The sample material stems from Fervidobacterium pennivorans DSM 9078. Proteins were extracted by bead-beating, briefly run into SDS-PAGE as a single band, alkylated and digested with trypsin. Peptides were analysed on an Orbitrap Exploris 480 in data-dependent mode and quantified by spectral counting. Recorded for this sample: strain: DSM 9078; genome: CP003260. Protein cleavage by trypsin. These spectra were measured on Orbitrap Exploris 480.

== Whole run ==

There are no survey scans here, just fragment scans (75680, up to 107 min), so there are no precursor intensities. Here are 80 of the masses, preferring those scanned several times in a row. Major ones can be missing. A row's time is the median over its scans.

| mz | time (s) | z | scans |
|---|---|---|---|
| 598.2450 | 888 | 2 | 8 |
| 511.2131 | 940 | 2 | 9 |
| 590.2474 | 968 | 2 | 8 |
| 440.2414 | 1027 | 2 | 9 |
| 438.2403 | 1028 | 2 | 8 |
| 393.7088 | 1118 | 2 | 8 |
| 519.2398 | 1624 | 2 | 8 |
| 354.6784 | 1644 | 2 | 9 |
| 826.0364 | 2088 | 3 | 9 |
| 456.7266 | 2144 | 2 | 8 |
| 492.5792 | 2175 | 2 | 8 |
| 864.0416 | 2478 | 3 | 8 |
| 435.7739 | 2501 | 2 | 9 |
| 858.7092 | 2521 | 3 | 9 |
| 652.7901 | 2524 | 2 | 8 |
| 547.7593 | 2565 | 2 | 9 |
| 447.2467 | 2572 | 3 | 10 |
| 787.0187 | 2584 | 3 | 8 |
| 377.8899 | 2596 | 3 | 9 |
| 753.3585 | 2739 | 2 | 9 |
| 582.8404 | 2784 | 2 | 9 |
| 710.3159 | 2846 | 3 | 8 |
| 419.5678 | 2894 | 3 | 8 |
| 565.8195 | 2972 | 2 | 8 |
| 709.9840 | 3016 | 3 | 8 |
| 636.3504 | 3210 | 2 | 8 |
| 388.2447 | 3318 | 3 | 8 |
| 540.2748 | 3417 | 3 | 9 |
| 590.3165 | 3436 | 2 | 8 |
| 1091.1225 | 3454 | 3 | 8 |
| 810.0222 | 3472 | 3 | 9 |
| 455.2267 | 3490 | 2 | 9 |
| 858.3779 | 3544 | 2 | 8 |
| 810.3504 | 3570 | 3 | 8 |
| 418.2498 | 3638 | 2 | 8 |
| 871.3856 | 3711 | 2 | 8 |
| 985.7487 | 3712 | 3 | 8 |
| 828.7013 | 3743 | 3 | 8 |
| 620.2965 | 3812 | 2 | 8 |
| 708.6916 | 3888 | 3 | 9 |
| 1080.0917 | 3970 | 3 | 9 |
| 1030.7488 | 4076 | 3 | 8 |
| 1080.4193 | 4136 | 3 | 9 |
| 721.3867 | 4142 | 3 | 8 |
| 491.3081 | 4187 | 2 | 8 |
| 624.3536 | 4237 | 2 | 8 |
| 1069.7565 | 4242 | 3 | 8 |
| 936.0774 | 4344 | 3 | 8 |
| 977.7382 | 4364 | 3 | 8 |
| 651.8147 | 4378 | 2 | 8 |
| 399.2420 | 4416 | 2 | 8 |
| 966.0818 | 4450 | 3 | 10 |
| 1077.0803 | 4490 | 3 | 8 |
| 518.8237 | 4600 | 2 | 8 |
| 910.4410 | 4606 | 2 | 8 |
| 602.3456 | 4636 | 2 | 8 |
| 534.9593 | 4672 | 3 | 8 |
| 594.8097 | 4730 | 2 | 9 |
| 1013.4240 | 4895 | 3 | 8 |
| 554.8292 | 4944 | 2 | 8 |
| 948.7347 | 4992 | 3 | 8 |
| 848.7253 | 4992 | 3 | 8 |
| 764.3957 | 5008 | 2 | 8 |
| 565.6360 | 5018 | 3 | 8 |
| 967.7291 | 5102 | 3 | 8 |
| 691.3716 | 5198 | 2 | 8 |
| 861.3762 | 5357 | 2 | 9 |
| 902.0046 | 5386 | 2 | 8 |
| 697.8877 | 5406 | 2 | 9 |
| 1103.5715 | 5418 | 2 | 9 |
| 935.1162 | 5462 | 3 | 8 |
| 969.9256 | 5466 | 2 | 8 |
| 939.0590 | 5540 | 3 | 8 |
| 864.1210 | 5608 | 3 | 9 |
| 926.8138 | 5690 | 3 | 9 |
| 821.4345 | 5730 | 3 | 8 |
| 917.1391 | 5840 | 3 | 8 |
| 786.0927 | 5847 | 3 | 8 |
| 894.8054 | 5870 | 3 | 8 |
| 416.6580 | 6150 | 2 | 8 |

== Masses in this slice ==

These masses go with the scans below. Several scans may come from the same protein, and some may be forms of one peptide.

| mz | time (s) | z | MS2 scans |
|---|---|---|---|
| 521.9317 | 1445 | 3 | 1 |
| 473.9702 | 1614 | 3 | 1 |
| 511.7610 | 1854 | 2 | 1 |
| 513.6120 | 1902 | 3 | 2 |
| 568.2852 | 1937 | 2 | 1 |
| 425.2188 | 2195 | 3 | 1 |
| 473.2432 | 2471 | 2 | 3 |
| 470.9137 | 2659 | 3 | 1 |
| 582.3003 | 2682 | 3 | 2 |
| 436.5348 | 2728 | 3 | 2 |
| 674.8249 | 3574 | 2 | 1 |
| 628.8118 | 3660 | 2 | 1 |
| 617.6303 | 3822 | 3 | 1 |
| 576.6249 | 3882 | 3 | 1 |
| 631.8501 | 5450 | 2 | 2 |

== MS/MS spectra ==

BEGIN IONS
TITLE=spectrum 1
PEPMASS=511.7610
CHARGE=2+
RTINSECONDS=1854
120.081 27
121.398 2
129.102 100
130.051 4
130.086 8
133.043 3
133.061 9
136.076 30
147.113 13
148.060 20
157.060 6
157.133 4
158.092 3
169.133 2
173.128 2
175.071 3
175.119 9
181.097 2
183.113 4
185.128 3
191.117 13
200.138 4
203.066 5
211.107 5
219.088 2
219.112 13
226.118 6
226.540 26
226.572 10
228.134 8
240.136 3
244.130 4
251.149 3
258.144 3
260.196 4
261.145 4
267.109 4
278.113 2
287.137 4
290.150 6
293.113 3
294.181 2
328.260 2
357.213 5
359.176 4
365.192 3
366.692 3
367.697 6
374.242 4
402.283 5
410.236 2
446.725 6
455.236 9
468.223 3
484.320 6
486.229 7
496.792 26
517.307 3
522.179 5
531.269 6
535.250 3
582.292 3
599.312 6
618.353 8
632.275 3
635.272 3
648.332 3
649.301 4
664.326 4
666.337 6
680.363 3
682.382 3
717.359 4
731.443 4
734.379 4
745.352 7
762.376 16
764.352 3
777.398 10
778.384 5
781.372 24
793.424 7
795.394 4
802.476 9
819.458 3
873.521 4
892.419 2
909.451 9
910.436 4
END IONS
Proposed peptide: INDKQYLE
Posterior probability: 95%
From: Serine phosphatase RsbU, regulator of sigma subunit (Ferpe_0331, H9UAC9)
Peak labels:
* 148.060 = y1
* 261.145 = y2
* 680.363 = y5
* 795.394 = y6
* 228.134 = b2
* 599.312 = b5
* 762.376 = b6
* 130.051 = y1-H2O
* 211.107 = b2-NH3
* 582.292 = b5-NH3
* 745.352 = b6-NH3
* 200.138 = a2
* 734.379 = a6
* 136.076 = Imm-Y

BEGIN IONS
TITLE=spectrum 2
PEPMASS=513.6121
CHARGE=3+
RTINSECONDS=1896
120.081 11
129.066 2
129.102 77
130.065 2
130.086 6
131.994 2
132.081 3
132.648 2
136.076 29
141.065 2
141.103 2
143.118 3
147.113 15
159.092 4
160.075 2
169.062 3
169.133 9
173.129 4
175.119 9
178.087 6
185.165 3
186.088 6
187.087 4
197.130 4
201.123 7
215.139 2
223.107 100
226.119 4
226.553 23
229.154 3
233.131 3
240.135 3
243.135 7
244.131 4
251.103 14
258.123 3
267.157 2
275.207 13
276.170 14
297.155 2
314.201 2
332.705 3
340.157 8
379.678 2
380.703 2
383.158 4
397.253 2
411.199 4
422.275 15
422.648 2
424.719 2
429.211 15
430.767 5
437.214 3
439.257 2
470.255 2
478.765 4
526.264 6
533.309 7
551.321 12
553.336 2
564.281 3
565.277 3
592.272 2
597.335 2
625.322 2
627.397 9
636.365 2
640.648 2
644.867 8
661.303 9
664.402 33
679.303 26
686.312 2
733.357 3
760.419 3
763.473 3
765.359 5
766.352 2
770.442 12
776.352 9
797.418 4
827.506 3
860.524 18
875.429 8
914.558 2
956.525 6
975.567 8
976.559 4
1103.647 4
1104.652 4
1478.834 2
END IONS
Proposed peptide: SYGQKDPVLEFKK
Posterior probability: 99%
From: Protein translocase subunit SecA (secA, H9UDU6)
Peak labels:
* 147.113 = y1
* 275.207 = y2
* 422.275 = y3
* 551.321 = y4
* 664.402 = y5
* 332.705 = y5^2
* 763.473 = y6
* 860.524 = y7
* 430.767 = y7^2
* 1103.647 = y9
* 644.867 = y11^2
* 251.103 = b2
* 564.281 = b5
* 679.303 = b6
* 340.157 = b6^2
* 776.352 = b7
* 875.429 = b8
* 129.102 = y1-H2O
* 130.086 = y1-NH3
* 533.309 = y4-H2O
* 267.157 = y4-H2O^2
* 661.303 = b6-H2O
* 379.678 = b7-H2O^2
* 429.211 = b8-H2O^2
* 223.107 = a2
* 169.133 = internal PV-CO
* 186.088 = internal GQ
* 197.130 = internal PV
* 215.139 = internal LE-CO
* 243.135 = internal LE
* 244.131 = internal KD
* 276.170 = internal FK
* 439.257 = internal PVLE
* 120.081 = Imm-F
* 136.076 = Imm-Y
* 1104.652 = y9 isotope

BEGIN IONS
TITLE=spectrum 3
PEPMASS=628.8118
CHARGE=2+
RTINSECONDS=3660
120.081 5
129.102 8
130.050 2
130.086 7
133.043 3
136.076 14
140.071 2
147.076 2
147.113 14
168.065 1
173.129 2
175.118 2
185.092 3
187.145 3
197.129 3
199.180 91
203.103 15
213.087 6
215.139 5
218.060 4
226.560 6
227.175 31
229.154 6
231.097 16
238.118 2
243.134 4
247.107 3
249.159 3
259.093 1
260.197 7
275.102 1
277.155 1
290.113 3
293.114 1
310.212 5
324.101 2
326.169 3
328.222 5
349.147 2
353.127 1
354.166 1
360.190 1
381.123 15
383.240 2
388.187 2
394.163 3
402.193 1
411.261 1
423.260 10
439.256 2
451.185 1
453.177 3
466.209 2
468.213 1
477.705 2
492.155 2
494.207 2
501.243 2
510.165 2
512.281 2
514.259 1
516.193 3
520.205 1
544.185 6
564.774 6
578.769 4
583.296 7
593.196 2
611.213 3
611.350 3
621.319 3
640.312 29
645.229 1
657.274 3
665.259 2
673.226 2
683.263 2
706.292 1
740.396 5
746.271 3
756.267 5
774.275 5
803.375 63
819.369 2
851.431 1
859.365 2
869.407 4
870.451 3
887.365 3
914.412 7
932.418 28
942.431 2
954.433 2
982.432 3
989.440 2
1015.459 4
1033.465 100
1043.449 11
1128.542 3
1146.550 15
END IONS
Proposed peptide: [-17.0265]-QYLEEVEHVK
Posterior probability: 90%
From: Protein translocase subunit SecA (secA, H9UDU6)
Peak labels:
* 147.113 = y1
* 383.240 = y3
* 512.281 = y4
* 611.350 = y5
* 740.396 = y6
* 275.102 = b2
* 388.187 = b3
* 129.102 = y1-H2O
* 130.086 = y1-NH3
* 229.154 = y2-NH3
* 851.431 = y7-H2O
* 247.107 = a2
* 360.190 = a3
* 136.076 = Imm-Y

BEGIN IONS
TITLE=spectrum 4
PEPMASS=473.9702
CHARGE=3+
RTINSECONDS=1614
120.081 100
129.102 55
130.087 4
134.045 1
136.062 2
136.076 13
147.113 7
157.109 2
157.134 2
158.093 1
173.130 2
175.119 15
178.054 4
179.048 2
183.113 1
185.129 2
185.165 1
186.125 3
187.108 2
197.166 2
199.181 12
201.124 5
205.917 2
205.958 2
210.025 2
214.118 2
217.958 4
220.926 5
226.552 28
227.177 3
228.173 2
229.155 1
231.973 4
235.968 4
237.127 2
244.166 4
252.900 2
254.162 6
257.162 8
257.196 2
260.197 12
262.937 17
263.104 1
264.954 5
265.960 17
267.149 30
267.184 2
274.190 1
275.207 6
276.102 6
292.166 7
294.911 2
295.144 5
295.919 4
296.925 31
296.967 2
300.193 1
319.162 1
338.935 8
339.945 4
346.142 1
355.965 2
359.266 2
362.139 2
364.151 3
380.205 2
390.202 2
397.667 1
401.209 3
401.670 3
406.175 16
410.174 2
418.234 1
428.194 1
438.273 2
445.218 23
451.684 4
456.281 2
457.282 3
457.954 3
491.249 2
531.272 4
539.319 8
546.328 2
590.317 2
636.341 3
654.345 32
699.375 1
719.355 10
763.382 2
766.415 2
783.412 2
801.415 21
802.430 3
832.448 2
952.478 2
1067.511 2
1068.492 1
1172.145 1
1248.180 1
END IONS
Proposed peptide: unidentified
A peptide near this m/z would explain some peaks: FFDTYKK (2+, m/z 474.74): y1 147.113, y2 275.207, b2 295.144, b3 410.174, y3 438.273, y4 539.319, y5 654.345, y6 801.415

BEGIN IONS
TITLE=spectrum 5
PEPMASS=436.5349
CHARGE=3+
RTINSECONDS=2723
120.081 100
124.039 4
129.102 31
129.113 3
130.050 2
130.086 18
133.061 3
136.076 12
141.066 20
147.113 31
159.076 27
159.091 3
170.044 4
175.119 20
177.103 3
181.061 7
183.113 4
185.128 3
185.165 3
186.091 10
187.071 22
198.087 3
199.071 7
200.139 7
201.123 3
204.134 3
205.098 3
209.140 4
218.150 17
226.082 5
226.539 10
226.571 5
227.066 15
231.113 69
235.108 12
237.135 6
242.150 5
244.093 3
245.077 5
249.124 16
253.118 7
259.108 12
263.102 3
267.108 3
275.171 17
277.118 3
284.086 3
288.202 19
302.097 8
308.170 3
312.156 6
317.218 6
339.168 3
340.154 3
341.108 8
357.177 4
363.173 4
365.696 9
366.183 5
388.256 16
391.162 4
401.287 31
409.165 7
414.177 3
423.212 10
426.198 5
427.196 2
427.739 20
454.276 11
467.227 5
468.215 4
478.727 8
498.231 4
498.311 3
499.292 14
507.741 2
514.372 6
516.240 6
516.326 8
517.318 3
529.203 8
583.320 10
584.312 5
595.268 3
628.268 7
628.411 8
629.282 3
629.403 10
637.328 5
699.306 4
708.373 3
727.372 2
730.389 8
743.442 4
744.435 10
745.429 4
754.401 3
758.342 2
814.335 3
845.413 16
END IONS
Proposed peptide: EFGEDFEHVAK
Posterior probability: 99%
From: Protein translocase subunit SecA (secA, H9UDU6)
Peak labels:
* 147.113 = y1
* 218.150 = y2
* 317.218 = y3
* 454.276 = y4
* 583.320 = y5
* 730.389 = y6
* 365.696 = y6^2
* 845.413 = y7
* 423.212 = y7^2
* 516.240 = y9^2
* 277.118 = b2
* 129.102 = y1-H2O
* 130.086 = y1-NH3
* 200.139 = y2-H2O
* 201.123 = y2-NH3
* 478.727 = y8-H2O^2
* 259.108 = b2-H2O
* 249.124 = a2
* 284.086 = internal GED-H2O
* 302.097 = internal GED
* 308.170 = internal HVA
* 414.177 = internal FEH
* 529.203 = internal DFEH
* 120.081 = Imm-F
Another precursor seems to contribute: EDNILLR (2+, m/z 436.75): y1 175.119, b2 245.077, y2 288.202, y3 401.287, y4 514.372, y5 628.411, y6 743.442

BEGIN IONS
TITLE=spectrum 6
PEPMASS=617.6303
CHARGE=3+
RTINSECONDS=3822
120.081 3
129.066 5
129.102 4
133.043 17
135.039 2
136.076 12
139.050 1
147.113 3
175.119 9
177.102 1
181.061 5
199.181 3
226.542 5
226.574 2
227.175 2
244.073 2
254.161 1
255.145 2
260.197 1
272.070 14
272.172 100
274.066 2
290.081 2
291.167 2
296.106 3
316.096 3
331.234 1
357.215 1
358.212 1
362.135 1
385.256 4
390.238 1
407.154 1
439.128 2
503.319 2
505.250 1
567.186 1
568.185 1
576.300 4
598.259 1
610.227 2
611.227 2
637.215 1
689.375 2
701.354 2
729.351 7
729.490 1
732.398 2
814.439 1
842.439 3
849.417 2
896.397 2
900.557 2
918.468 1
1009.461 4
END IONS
Proposed peptide: ARDDGTIIC[+57.0215]C[+57.0215]IADVSGK
Posterior probability: 90%
From: Serine phosphatase RsbU, regulator of sigma subunit (Ferpe_0331, H9UAC9)
Peak labels:
* 147.113 = y1
* 291.167 = y3
* 390.238 = y4
* 576.300 = y6
* 689.375 = y7
* 849.417 = y8
* 1009.461 = y9
* 729.351 = b7
* 842.439 = b8
* 129.102 = y1-H2O
* 598.259 = b6-H2O
* 814.439 = a8
* 133.043 = Imm-C(cam)

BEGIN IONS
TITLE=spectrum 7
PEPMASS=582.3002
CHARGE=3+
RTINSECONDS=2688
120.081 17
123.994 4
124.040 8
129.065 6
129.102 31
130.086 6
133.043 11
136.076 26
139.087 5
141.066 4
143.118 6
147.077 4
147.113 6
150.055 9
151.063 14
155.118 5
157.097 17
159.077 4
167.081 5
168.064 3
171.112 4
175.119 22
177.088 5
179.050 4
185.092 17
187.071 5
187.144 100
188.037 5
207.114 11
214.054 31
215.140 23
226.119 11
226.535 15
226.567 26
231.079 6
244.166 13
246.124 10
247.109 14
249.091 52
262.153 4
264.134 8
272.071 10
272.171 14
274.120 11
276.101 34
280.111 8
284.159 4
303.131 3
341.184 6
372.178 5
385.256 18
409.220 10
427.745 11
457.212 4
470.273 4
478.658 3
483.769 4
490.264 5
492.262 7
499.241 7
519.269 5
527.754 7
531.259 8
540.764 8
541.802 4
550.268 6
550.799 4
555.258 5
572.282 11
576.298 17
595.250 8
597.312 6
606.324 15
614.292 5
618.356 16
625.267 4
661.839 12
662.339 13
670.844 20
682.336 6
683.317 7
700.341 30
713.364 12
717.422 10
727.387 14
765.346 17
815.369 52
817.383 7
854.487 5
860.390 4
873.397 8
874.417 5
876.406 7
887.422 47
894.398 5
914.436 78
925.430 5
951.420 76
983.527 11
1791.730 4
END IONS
Proposed peptide: QYLEEVEHVKESVR
Posterior probability: 99%
From: Protein translocase subunit SecA (secA, H9UDU6)
Peak labels:
* 175.119 = y1
* 490.264 = y4
* 618.356 = y5
* 717.422 = y6
* 854.487 = y7
* 427.745 = y7^2
* 983.527 = y8
* 492.262 = y8^2
* 541.802 = y9^2
* 606.324 = y10^2
* 670.844 = y11^2
* 727.387 = y12^2
* 597.312 = y10-H2O^2
* 661.839 = y11-H2O^2
* 662.339 = y11-NH3^2
* 274.120 = b2-H2O
* 873.397 = b7-H2O
* 555.258 = b9-H2O^2
* 264.134 = a2
* 576.298 = prec-H2O^3
* 136.076 = Imm-Y
Another precursor seems to contribute: TM[+15.9949]VDQYFSR (2+, m/z 581.76): b2 249.091, y2 262.153, y3 409.220, y4 572.282, y5 700.341, y6 815.369, y7 914.436

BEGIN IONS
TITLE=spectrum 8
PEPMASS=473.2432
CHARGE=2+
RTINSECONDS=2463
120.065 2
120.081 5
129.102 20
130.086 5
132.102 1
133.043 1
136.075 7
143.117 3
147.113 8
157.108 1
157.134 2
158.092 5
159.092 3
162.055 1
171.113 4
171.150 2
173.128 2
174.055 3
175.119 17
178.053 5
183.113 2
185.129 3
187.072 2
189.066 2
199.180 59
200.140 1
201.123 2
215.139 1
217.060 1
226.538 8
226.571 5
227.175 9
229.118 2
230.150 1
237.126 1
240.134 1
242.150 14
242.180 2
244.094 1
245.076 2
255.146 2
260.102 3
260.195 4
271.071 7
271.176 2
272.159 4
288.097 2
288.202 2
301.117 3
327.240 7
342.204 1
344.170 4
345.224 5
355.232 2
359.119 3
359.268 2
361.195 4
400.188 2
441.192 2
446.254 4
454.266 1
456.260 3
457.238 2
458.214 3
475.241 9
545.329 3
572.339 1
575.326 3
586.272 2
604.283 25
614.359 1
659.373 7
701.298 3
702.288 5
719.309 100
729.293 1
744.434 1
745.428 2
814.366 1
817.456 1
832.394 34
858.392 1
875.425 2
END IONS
Proposed peptide: IIDENWR
Posterior probability: 99%
From: Protein translocase subunit SecA (secA, H9UDU6)
Peak labels:
* 175.119 = y1
* 361.195 = y2
* 475.241 = y3
* 604.283 = y4
* 719.309 = y5
* 832.394 = y6
* 227.175 = b2
* 342.204 = b3
* 157.108 = y1-H2O
* 158.092 = y1-NH3
* 344.170 = y2-NH3
* 458.214 = y3-NH3
* 586.272 = y4-H2O
* 701.298 = y5-H2O
* 702.288 = y5-NH3
* 199.180 = a2
* 201.123 = internal ID-CO
* 229.118 = internal ID
* 244.094 = internal EN
* 245.076 = internal DE
* 359.119 = internal DEN
* 159.092 = Imm-W

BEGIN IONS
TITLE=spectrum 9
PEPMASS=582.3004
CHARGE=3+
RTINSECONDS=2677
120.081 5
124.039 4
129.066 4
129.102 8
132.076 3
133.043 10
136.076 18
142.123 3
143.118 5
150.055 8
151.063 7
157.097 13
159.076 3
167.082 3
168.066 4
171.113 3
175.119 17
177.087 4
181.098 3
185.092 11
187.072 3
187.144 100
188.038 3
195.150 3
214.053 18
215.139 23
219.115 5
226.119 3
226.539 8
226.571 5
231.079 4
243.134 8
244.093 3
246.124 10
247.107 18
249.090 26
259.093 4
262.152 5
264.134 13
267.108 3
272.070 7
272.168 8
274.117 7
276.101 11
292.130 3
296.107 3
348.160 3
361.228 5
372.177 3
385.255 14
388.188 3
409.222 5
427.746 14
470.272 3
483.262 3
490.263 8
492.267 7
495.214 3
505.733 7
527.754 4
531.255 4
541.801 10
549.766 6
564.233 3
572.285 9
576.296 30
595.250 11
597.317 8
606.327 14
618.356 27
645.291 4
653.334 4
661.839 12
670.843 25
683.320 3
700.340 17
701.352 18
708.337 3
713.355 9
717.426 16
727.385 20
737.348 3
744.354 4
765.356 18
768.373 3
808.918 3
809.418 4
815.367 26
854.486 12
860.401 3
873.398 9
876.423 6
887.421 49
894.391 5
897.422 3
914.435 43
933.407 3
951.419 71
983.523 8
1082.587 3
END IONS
Same precursor as scan 7 and at about the same time. The peaks in common include that scan's y7, y7^2, y8, y8^2, y9^2, y10^2, y11^2 and y12^2.
Proposed peptide: QYLEEVEHVKESVR
Posterior probability: 99%
From: Protein translocase subunit SecA (secA, H9UDU6)
Peak labels:
* 175.119 = y1
* 490.263 = y4
* 618.356 = y5
* 717.426 = y6
* 854.486 = y7
* 427.746 = y7^2
* 983.523 = y8
* 492.267 = y8^2
* 1082.587 = y9
* 541.801 = y9^2
* 606.327 = y10^2
* 670.843 = y11^2
* 727.385 = y12^2
* 808.918 = y13^2
* 292.130 = b2
* 483.262 = y8-H2O^2
* 597.317 = y10-H2O^2
* 661.839 = y11-H2O^2
* 274.117 = b2-H2O
* 388.188 = b3-NH3
* 645.291 = b5-H2O
* 744.354 = b6-H2O
* 873.398 = b7-H2O
* 505.733 = b8-H2O^2
* 264.134 = a2
* 576.296 = prec-H2O^3
* 372.177 = internal LEE
* 136.076 = Imm-Y
* 809.418 = y13^2 isotope
Another precursor seems to contribute: TM[+15.9949]VDQYFSR (2+, m/z 581.76): b2 249.090, y2 262.152, b3 348.160, y3 409.222, y4 572.285, y5 700.340, y6 815.367, y7 914.435

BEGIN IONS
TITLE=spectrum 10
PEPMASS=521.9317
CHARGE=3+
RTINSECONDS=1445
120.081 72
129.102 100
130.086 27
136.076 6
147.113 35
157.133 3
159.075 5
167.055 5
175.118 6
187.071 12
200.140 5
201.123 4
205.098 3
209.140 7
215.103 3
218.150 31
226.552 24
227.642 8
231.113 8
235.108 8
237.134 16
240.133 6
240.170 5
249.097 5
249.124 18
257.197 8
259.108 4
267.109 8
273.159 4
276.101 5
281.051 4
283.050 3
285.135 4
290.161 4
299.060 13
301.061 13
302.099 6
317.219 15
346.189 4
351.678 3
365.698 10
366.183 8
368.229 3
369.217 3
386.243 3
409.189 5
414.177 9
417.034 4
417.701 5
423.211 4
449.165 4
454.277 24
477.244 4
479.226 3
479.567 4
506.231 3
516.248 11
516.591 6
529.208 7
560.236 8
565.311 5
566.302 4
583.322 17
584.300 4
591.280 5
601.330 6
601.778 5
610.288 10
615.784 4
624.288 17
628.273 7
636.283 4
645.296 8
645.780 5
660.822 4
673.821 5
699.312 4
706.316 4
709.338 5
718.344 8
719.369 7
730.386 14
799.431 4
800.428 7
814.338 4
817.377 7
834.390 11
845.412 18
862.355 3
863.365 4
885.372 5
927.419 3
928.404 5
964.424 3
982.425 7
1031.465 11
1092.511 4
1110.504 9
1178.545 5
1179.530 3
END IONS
Relative to scan 5, this peptide measures about 256.19 Da heavier. Recurring here: that scan's y3, y4, y5, y6, y6^2, y7, y7^2 and y9^2.
Proposed peptide: KKEFGEDFEHVAK
Posterior probability: 99%
From: Protein translocase subunit SecA (secA, H9UDU6)
Peak labels:
* 147.113 = y1
* 218.150 = y2
* 317.219 = y3
* 454.277 = y4
* 227.642 = y4^2
* 583.322 = y5
* 730.386 = y6
* 365.698 = y6^2
* 845.412 = y7
* 423.211 = y7^2
* 1031.465 = y9
* 516.248 = y9^2
* 1178.545 = y10
* 718.344 = y12^2
* 257.197 = b2
* 129.102 = b2^2
* 386.243 = b3
* 719.369 = b6
* 834.390 = b7
* 417.701 = b7^2
* 1110.504 = b9
* 624.288 = b10^2
* 673.821 = b11^2
* 709.338 = b12^2
* 130.086 = y1-NH3
* 200.140 = y2-H2O
* 201.123 = y2-NH3
* 565.311 = y5-H2O
* 645.296 = y11-H2O^2
* 645.780 = y11-NH3^2
* 240.170 = b2-NH3
* 368.229 = b3-H2O
* 369.217 = b3-NH3
* 351.678 = b6-NH3^2
* 817.377 = b7-NH3
* 409.189 = b7-NH3^2
* 1092.511 = b9-H2O
* 159.075 = internal GE-CO
* 187.071 = internal GE
* 205.098 = internal FG
* 209.140 = internal HV-CO
* 237.134 = internal HV
* 249.097 = internal EH-H2O
* 267.109 = internal EH
* 302.099 = internal GED
* 414.177 = internal FEH
* 449.165 = internal FGED
* 529.208 = internal DFEH
* 120.081 = Imm-F

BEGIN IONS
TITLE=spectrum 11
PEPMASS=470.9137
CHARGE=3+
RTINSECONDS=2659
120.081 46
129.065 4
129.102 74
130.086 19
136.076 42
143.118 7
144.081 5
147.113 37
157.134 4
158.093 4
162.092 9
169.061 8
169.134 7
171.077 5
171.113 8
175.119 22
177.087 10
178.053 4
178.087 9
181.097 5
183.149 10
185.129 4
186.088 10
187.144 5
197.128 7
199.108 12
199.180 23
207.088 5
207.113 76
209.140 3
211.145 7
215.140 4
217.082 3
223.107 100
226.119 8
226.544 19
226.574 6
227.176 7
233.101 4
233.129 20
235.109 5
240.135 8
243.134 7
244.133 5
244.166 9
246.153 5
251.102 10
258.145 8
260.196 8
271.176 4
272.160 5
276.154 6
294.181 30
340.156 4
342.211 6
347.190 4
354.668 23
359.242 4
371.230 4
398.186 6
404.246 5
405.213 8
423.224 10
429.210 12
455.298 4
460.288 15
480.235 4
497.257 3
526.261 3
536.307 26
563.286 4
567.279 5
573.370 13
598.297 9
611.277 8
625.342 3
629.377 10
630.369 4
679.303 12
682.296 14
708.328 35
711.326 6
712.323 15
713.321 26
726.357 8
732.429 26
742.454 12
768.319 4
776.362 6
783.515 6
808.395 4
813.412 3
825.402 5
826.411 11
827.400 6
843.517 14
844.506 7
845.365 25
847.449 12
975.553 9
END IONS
Compared with scan 2, the neutral mass is about 128.10 Da lighter. Recurring here: scan 2's b2, b6, b6^2, b7 and y1. Moved by the same mass: that scan's y3 to 294.181 (y2 here), y4 to 423.224 (y3 here), y5 to 536.307 (y4 here), y7 to 732.429 (y6 here), y9 to 975.553 (y8 here).
Proposed peptide: SYGQKDPVLEFK
Posterior probability: 99%
From: Protein translocase subunit SecA (secA, H9UDU6)
Peak labels:
* 147.113 = y1
* 294.181 = y2
* 423.224 = y3
* 536.307 = y4
* 732.429 = y6
* 847.449 = y7
* 975.553 = y8
* 251.102 = b2
* 679.303 = b6
* 340.156 = b6^2
* 776.362 = b7
* 129.102 = y1-H2O
* 130.086 = y1-NH3
* 405.213 = y3-H2O
* 429.210 = b8-H2O^2
* 223.107 = a2
* 120.081 = Imm-F
* 136.076 = Imm-Y
Another precursor seems to contribute: M[+15.9949]LHVKPILTIAR (3+, m/z 469.96): y1 175.119, y3 359.242, b3 398.186, y4 460.288, b4 497.257, y5 573.370

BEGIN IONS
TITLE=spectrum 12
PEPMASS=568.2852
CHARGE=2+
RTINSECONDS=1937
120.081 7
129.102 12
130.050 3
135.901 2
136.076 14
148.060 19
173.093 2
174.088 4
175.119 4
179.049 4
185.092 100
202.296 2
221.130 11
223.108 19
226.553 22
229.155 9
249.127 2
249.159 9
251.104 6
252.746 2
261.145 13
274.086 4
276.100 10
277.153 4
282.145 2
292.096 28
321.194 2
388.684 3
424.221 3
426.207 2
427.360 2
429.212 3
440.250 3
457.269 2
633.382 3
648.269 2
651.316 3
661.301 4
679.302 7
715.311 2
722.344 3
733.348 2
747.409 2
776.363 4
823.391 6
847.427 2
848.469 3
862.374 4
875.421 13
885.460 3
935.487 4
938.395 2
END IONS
Compared with scan 11, the neutral mass is about 275.16 Da lighter. The peaks in common include that scan's b2, b6 and b7. Shifted by that mass: that scan's y3 to 148.060 (y1 here), y4 to 261.145 (y2 here), y6 to 457.269 (y4 here).
Proposed peptide: SYGQKDPVLE
Posterior probability: 98%
From: Protein translocase subunit SecA (secA, H9UDU6)
Peak labels:
* 148.060 = y1
* 261.145 = y2
* 457.269 = y4
* 885.460 = y8
* 251.104 = b2
* 679.302 = b6
* 776.363 = b7
* 388.684 = b7^2
* 875.421 = b8
* 130.050 = y1-H2O
* 661.301 = b6-H2O
* 429.212 = b8-H2O^2
* 223.108 = a2
* 651.316 = a6
* 440.250 = internal KDPV
* 136.076 = Imm-Y

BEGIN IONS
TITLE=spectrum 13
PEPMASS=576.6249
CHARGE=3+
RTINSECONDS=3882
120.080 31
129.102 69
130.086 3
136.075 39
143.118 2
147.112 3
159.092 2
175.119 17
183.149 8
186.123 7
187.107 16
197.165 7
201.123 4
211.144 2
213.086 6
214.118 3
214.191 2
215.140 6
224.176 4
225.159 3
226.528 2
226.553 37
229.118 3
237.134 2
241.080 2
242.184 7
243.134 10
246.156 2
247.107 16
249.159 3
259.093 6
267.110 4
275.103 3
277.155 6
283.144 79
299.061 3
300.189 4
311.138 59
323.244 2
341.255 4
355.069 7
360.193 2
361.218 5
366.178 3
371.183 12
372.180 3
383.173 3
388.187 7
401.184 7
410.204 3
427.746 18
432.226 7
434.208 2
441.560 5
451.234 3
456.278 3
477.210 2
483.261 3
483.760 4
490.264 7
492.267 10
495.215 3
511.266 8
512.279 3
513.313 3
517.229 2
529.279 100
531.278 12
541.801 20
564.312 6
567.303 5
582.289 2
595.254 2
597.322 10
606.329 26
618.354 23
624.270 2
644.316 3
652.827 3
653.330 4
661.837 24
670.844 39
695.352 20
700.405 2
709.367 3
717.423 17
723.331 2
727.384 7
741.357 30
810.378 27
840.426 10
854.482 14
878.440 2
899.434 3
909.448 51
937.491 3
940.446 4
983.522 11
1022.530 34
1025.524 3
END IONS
Relative to scan 7, this peptide measures about 17.03 Da lighter. Recurring here: that scan's y7, y7^2, y8, y8^2, y9^2, y10^2, y11^2 and y12^2.
Proposed peptide: [-17.0265]-QYLEEVEHVKESVR
Posterior probability: 99%
From: Protein translocase subunit SecA (secA, H9UDU6)
Peak labels:
* 175.119 = y1
* 361.218 = y3
* 490.264 = y4
* 618.354 = y5
* 717.423 = y6
* 854.482 = y7
* 427.746 = y7^2
* 983.522 = y8
* 492.267 = y8^2
* 541.801 = y9^2
* 606.329 = y10^2
* 670.844 = y11^2
* 727.384 = y12^2
* 275.103 = b2
* 388.187 = b3
* 517.229 = b4
* 700.405 = y6-NH3
* 483.261 = y8-H2O^2
* 483.760 = y8-NH3^2
* 597.322 = y10-H2O^2
* 661.837 = y11-H2O^2
* 247.107 = a2
* 360.193 = a3
* 366.178 = internal VEH
* 136.075 = Imm-Y
Another precursor seems to contribute: KLVDMIFER (2+, m/z 575.82): b2 242.184, b3 341.255, b4 456.278, y4 564.312, y5 695.352, y6 810.378, y7 909.448, y8 1022.530

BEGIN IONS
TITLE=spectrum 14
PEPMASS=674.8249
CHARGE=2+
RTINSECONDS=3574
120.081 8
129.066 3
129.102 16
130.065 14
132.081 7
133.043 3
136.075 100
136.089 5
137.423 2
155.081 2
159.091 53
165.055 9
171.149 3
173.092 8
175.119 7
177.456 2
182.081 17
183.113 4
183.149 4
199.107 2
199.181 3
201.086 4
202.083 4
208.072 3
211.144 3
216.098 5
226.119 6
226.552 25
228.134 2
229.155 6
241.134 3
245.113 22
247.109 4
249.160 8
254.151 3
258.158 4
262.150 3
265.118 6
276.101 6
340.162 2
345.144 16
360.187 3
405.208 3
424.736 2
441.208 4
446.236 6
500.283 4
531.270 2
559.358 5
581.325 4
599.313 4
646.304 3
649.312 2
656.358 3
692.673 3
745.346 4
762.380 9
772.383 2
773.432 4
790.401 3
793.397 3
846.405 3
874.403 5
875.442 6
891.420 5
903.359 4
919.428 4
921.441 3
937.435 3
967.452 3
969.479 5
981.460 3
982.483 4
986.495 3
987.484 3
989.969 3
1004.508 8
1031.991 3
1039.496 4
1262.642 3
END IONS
Compared with scan 1, this peptide measures about 326.13 Da heavier. The peaks in common include that scan's b2, b5 and b6.
Proposed peptide: INDKQYLEYY
Posterior probability: 75%
From: Serine phosphatase RsbU, regulator of sigma subunit (Ferpe_0331, H9UAC9), if the peptide is right
Peak labels:
* 182.081 = y1
* 345.144 = y2
* 228.134 = b2
* 599.313 = b5
* 762.380 = b6
* 1004.508 = b8
* 745.346 = b6-NH3
* 986.495 = b8-H2O
* 987.484 = b8-NH3
* 136.075 = Imm-Y

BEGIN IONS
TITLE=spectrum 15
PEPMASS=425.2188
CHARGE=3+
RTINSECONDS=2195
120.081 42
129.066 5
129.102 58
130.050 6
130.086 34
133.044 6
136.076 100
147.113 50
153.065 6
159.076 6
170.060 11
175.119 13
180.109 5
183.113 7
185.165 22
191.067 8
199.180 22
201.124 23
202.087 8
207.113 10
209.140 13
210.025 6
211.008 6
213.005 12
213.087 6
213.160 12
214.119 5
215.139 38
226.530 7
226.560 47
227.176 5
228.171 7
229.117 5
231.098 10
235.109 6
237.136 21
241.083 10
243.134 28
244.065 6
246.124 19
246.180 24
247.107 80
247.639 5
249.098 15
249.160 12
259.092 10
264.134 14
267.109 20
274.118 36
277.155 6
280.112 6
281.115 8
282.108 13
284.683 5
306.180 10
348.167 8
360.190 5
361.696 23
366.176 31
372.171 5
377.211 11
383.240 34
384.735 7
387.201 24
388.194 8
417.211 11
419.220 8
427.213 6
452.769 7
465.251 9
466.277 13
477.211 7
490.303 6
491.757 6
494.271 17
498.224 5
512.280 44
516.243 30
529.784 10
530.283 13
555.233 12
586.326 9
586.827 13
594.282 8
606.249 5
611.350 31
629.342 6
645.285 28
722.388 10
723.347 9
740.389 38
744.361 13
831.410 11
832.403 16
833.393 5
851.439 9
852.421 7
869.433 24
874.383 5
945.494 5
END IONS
Against scan 3, the neutral mass is about 17.03 Da heavier. Recurring here: scan 3's y1, y3, y4, y5 and y6.
Proposed peptide: QYLEEVEHVK
Posterior probability: 99%
From: Protein translocase subunit SecA (secA, H9UDU6)
Peak labels:
* 147.113 = y1
* 246.180 = y2
* 383.240 = y3
* 512.280 = y4
* 611.350 = y5
* 306.180 = y5^2
* 740.389 = y6
* 869.433 = y7
* 491.757 = y8^2
* 129.102 = y1-H2O
* 130.086 = y1-NH3
* 228.171 = y2-H2O
* 494.271 = y4-H2O
* 247.639 = y4-H2O^2
* 722.388 = y6-H2O
* 361.696 = y6-H2O^2
* 274.118 = b2-H2O
* 387.201 = b3-H2O
* 516.243 = b4-H2O
* 645.285 = b5-H2O
* 744.361 = b6-H2O
* 874.383 = b7-NH3
* 264.134 = a2
* 377.211 = a3
* 419.220 = prec-H2O^3
* 201.124 = internal EV-CO
* 209.140 = internal HV-CO
* 215.139 = internal LE-CO
* 229.117 = internal EV
* 231.098 = internal EE-CO
* 237.136 = internal HV
* 241.083 = internal EE-H2O
* 243.134 = internal LE
* 249.098 = internal EH-H2O
* 249.160 = internal YL-CO
* 259.092 = internal EE
* 267.109 = internal EH
* 277.155 = internal YL
* 348.167 = internal VEH-H2O
* 366.176 = internal VEH
* 136.076 = Imm-Y

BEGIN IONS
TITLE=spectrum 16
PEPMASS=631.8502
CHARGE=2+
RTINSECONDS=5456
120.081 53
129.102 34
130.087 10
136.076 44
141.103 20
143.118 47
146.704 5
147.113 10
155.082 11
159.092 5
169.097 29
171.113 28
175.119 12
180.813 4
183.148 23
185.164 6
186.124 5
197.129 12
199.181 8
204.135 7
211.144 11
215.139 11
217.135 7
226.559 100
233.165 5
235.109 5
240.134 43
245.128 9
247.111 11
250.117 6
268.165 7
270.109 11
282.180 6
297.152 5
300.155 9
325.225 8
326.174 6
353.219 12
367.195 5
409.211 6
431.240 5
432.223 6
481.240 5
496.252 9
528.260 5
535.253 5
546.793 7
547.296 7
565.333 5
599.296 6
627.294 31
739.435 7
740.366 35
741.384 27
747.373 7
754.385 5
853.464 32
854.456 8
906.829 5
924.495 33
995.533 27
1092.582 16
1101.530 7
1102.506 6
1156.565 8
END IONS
Proposed peptide: GLPAALIMSSFR
Posterior probability: 99%
From: Serine phosphatase RsbU, regulator of sigma subunit (Ferpe_0331, H9UAC9)
Peak labels:
* 175.119 = y1
* 496.252 = y4
* 627.294 = y5
* 740.366 = y6
* 853.464 = y7
* 924.495 = y8
* 995.533 = y9
* 1092.582 = y10
* 546.793 = y10^2
* 171.113 = b2
* 268.165 = b3
* 143.118 = a2
* 240.134 = internal PAA
* 282.180 = internal LPA
* 353.219 = internal LPAA
* 120.081 = Imm-F
* 547.296 = y10^2 isotope

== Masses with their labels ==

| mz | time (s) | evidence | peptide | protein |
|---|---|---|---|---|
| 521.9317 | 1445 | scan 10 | KKEFGEDFEHVAK | secA |
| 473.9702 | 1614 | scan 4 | unknown | - |
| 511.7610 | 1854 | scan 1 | INDKQYLE | Serine phosphatase RsbU, regulator of sigma subunit (H9UAC9) |
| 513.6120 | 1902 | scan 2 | SYGQKDPVLEFKK | secA |
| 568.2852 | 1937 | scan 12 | SYGQKDPVLE | secA |
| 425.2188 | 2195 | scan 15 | QYLEEVEHVK | secA |
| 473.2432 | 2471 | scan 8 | IIDENWR | secA |
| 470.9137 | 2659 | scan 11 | SYGQKDPVLEFK | secA |
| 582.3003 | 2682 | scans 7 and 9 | QYLEEVEHVKESVR | secA |
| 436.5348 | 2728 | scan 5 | EFGEDFEHVAK | secA |
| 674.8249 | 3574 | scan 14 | INDKQYLEYY (uncertain) | Serine phosphatase RsbU, regulator of sigma subunit (H9UAC9), if the peptide is right |
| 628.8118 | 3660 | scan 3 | [-17.0265]-QYLEEVEHVK | secA |
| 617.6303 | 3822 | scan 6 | ARDDGTIIC[+57.0215]C[+57.0215]IADVSGK | Serine phosphatase RsbU, regulator of sigma subunit (H9UAC9) |
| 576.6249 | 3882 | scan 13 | [-17.0265]-QYLEEVEHVKESVR | secA |
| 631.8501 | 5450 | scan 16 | GLPAALIMSSFR | Serine phosphatase RsbU, regulator of sigma subunit (H9UAC9) |

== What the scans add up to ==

- Scans 1, 6 and 16: 3 peptides of Serine phosphatase RsbU, regulator of sigma subunit (Ferpe_0331, H9UAC9). These scans cover residues 126-133 and 275-303 of its 466 residues. Scan 14 may belong here too.
- Scans 2, 3, 5, 7, 8, 9, 10, 11, 12, 13 and 15: 8 peptides of Protein translocase subunit SecA (secA, H9UDU6). These scans cover residues 744-756, 762-782 and 785-797 of its 869 residues.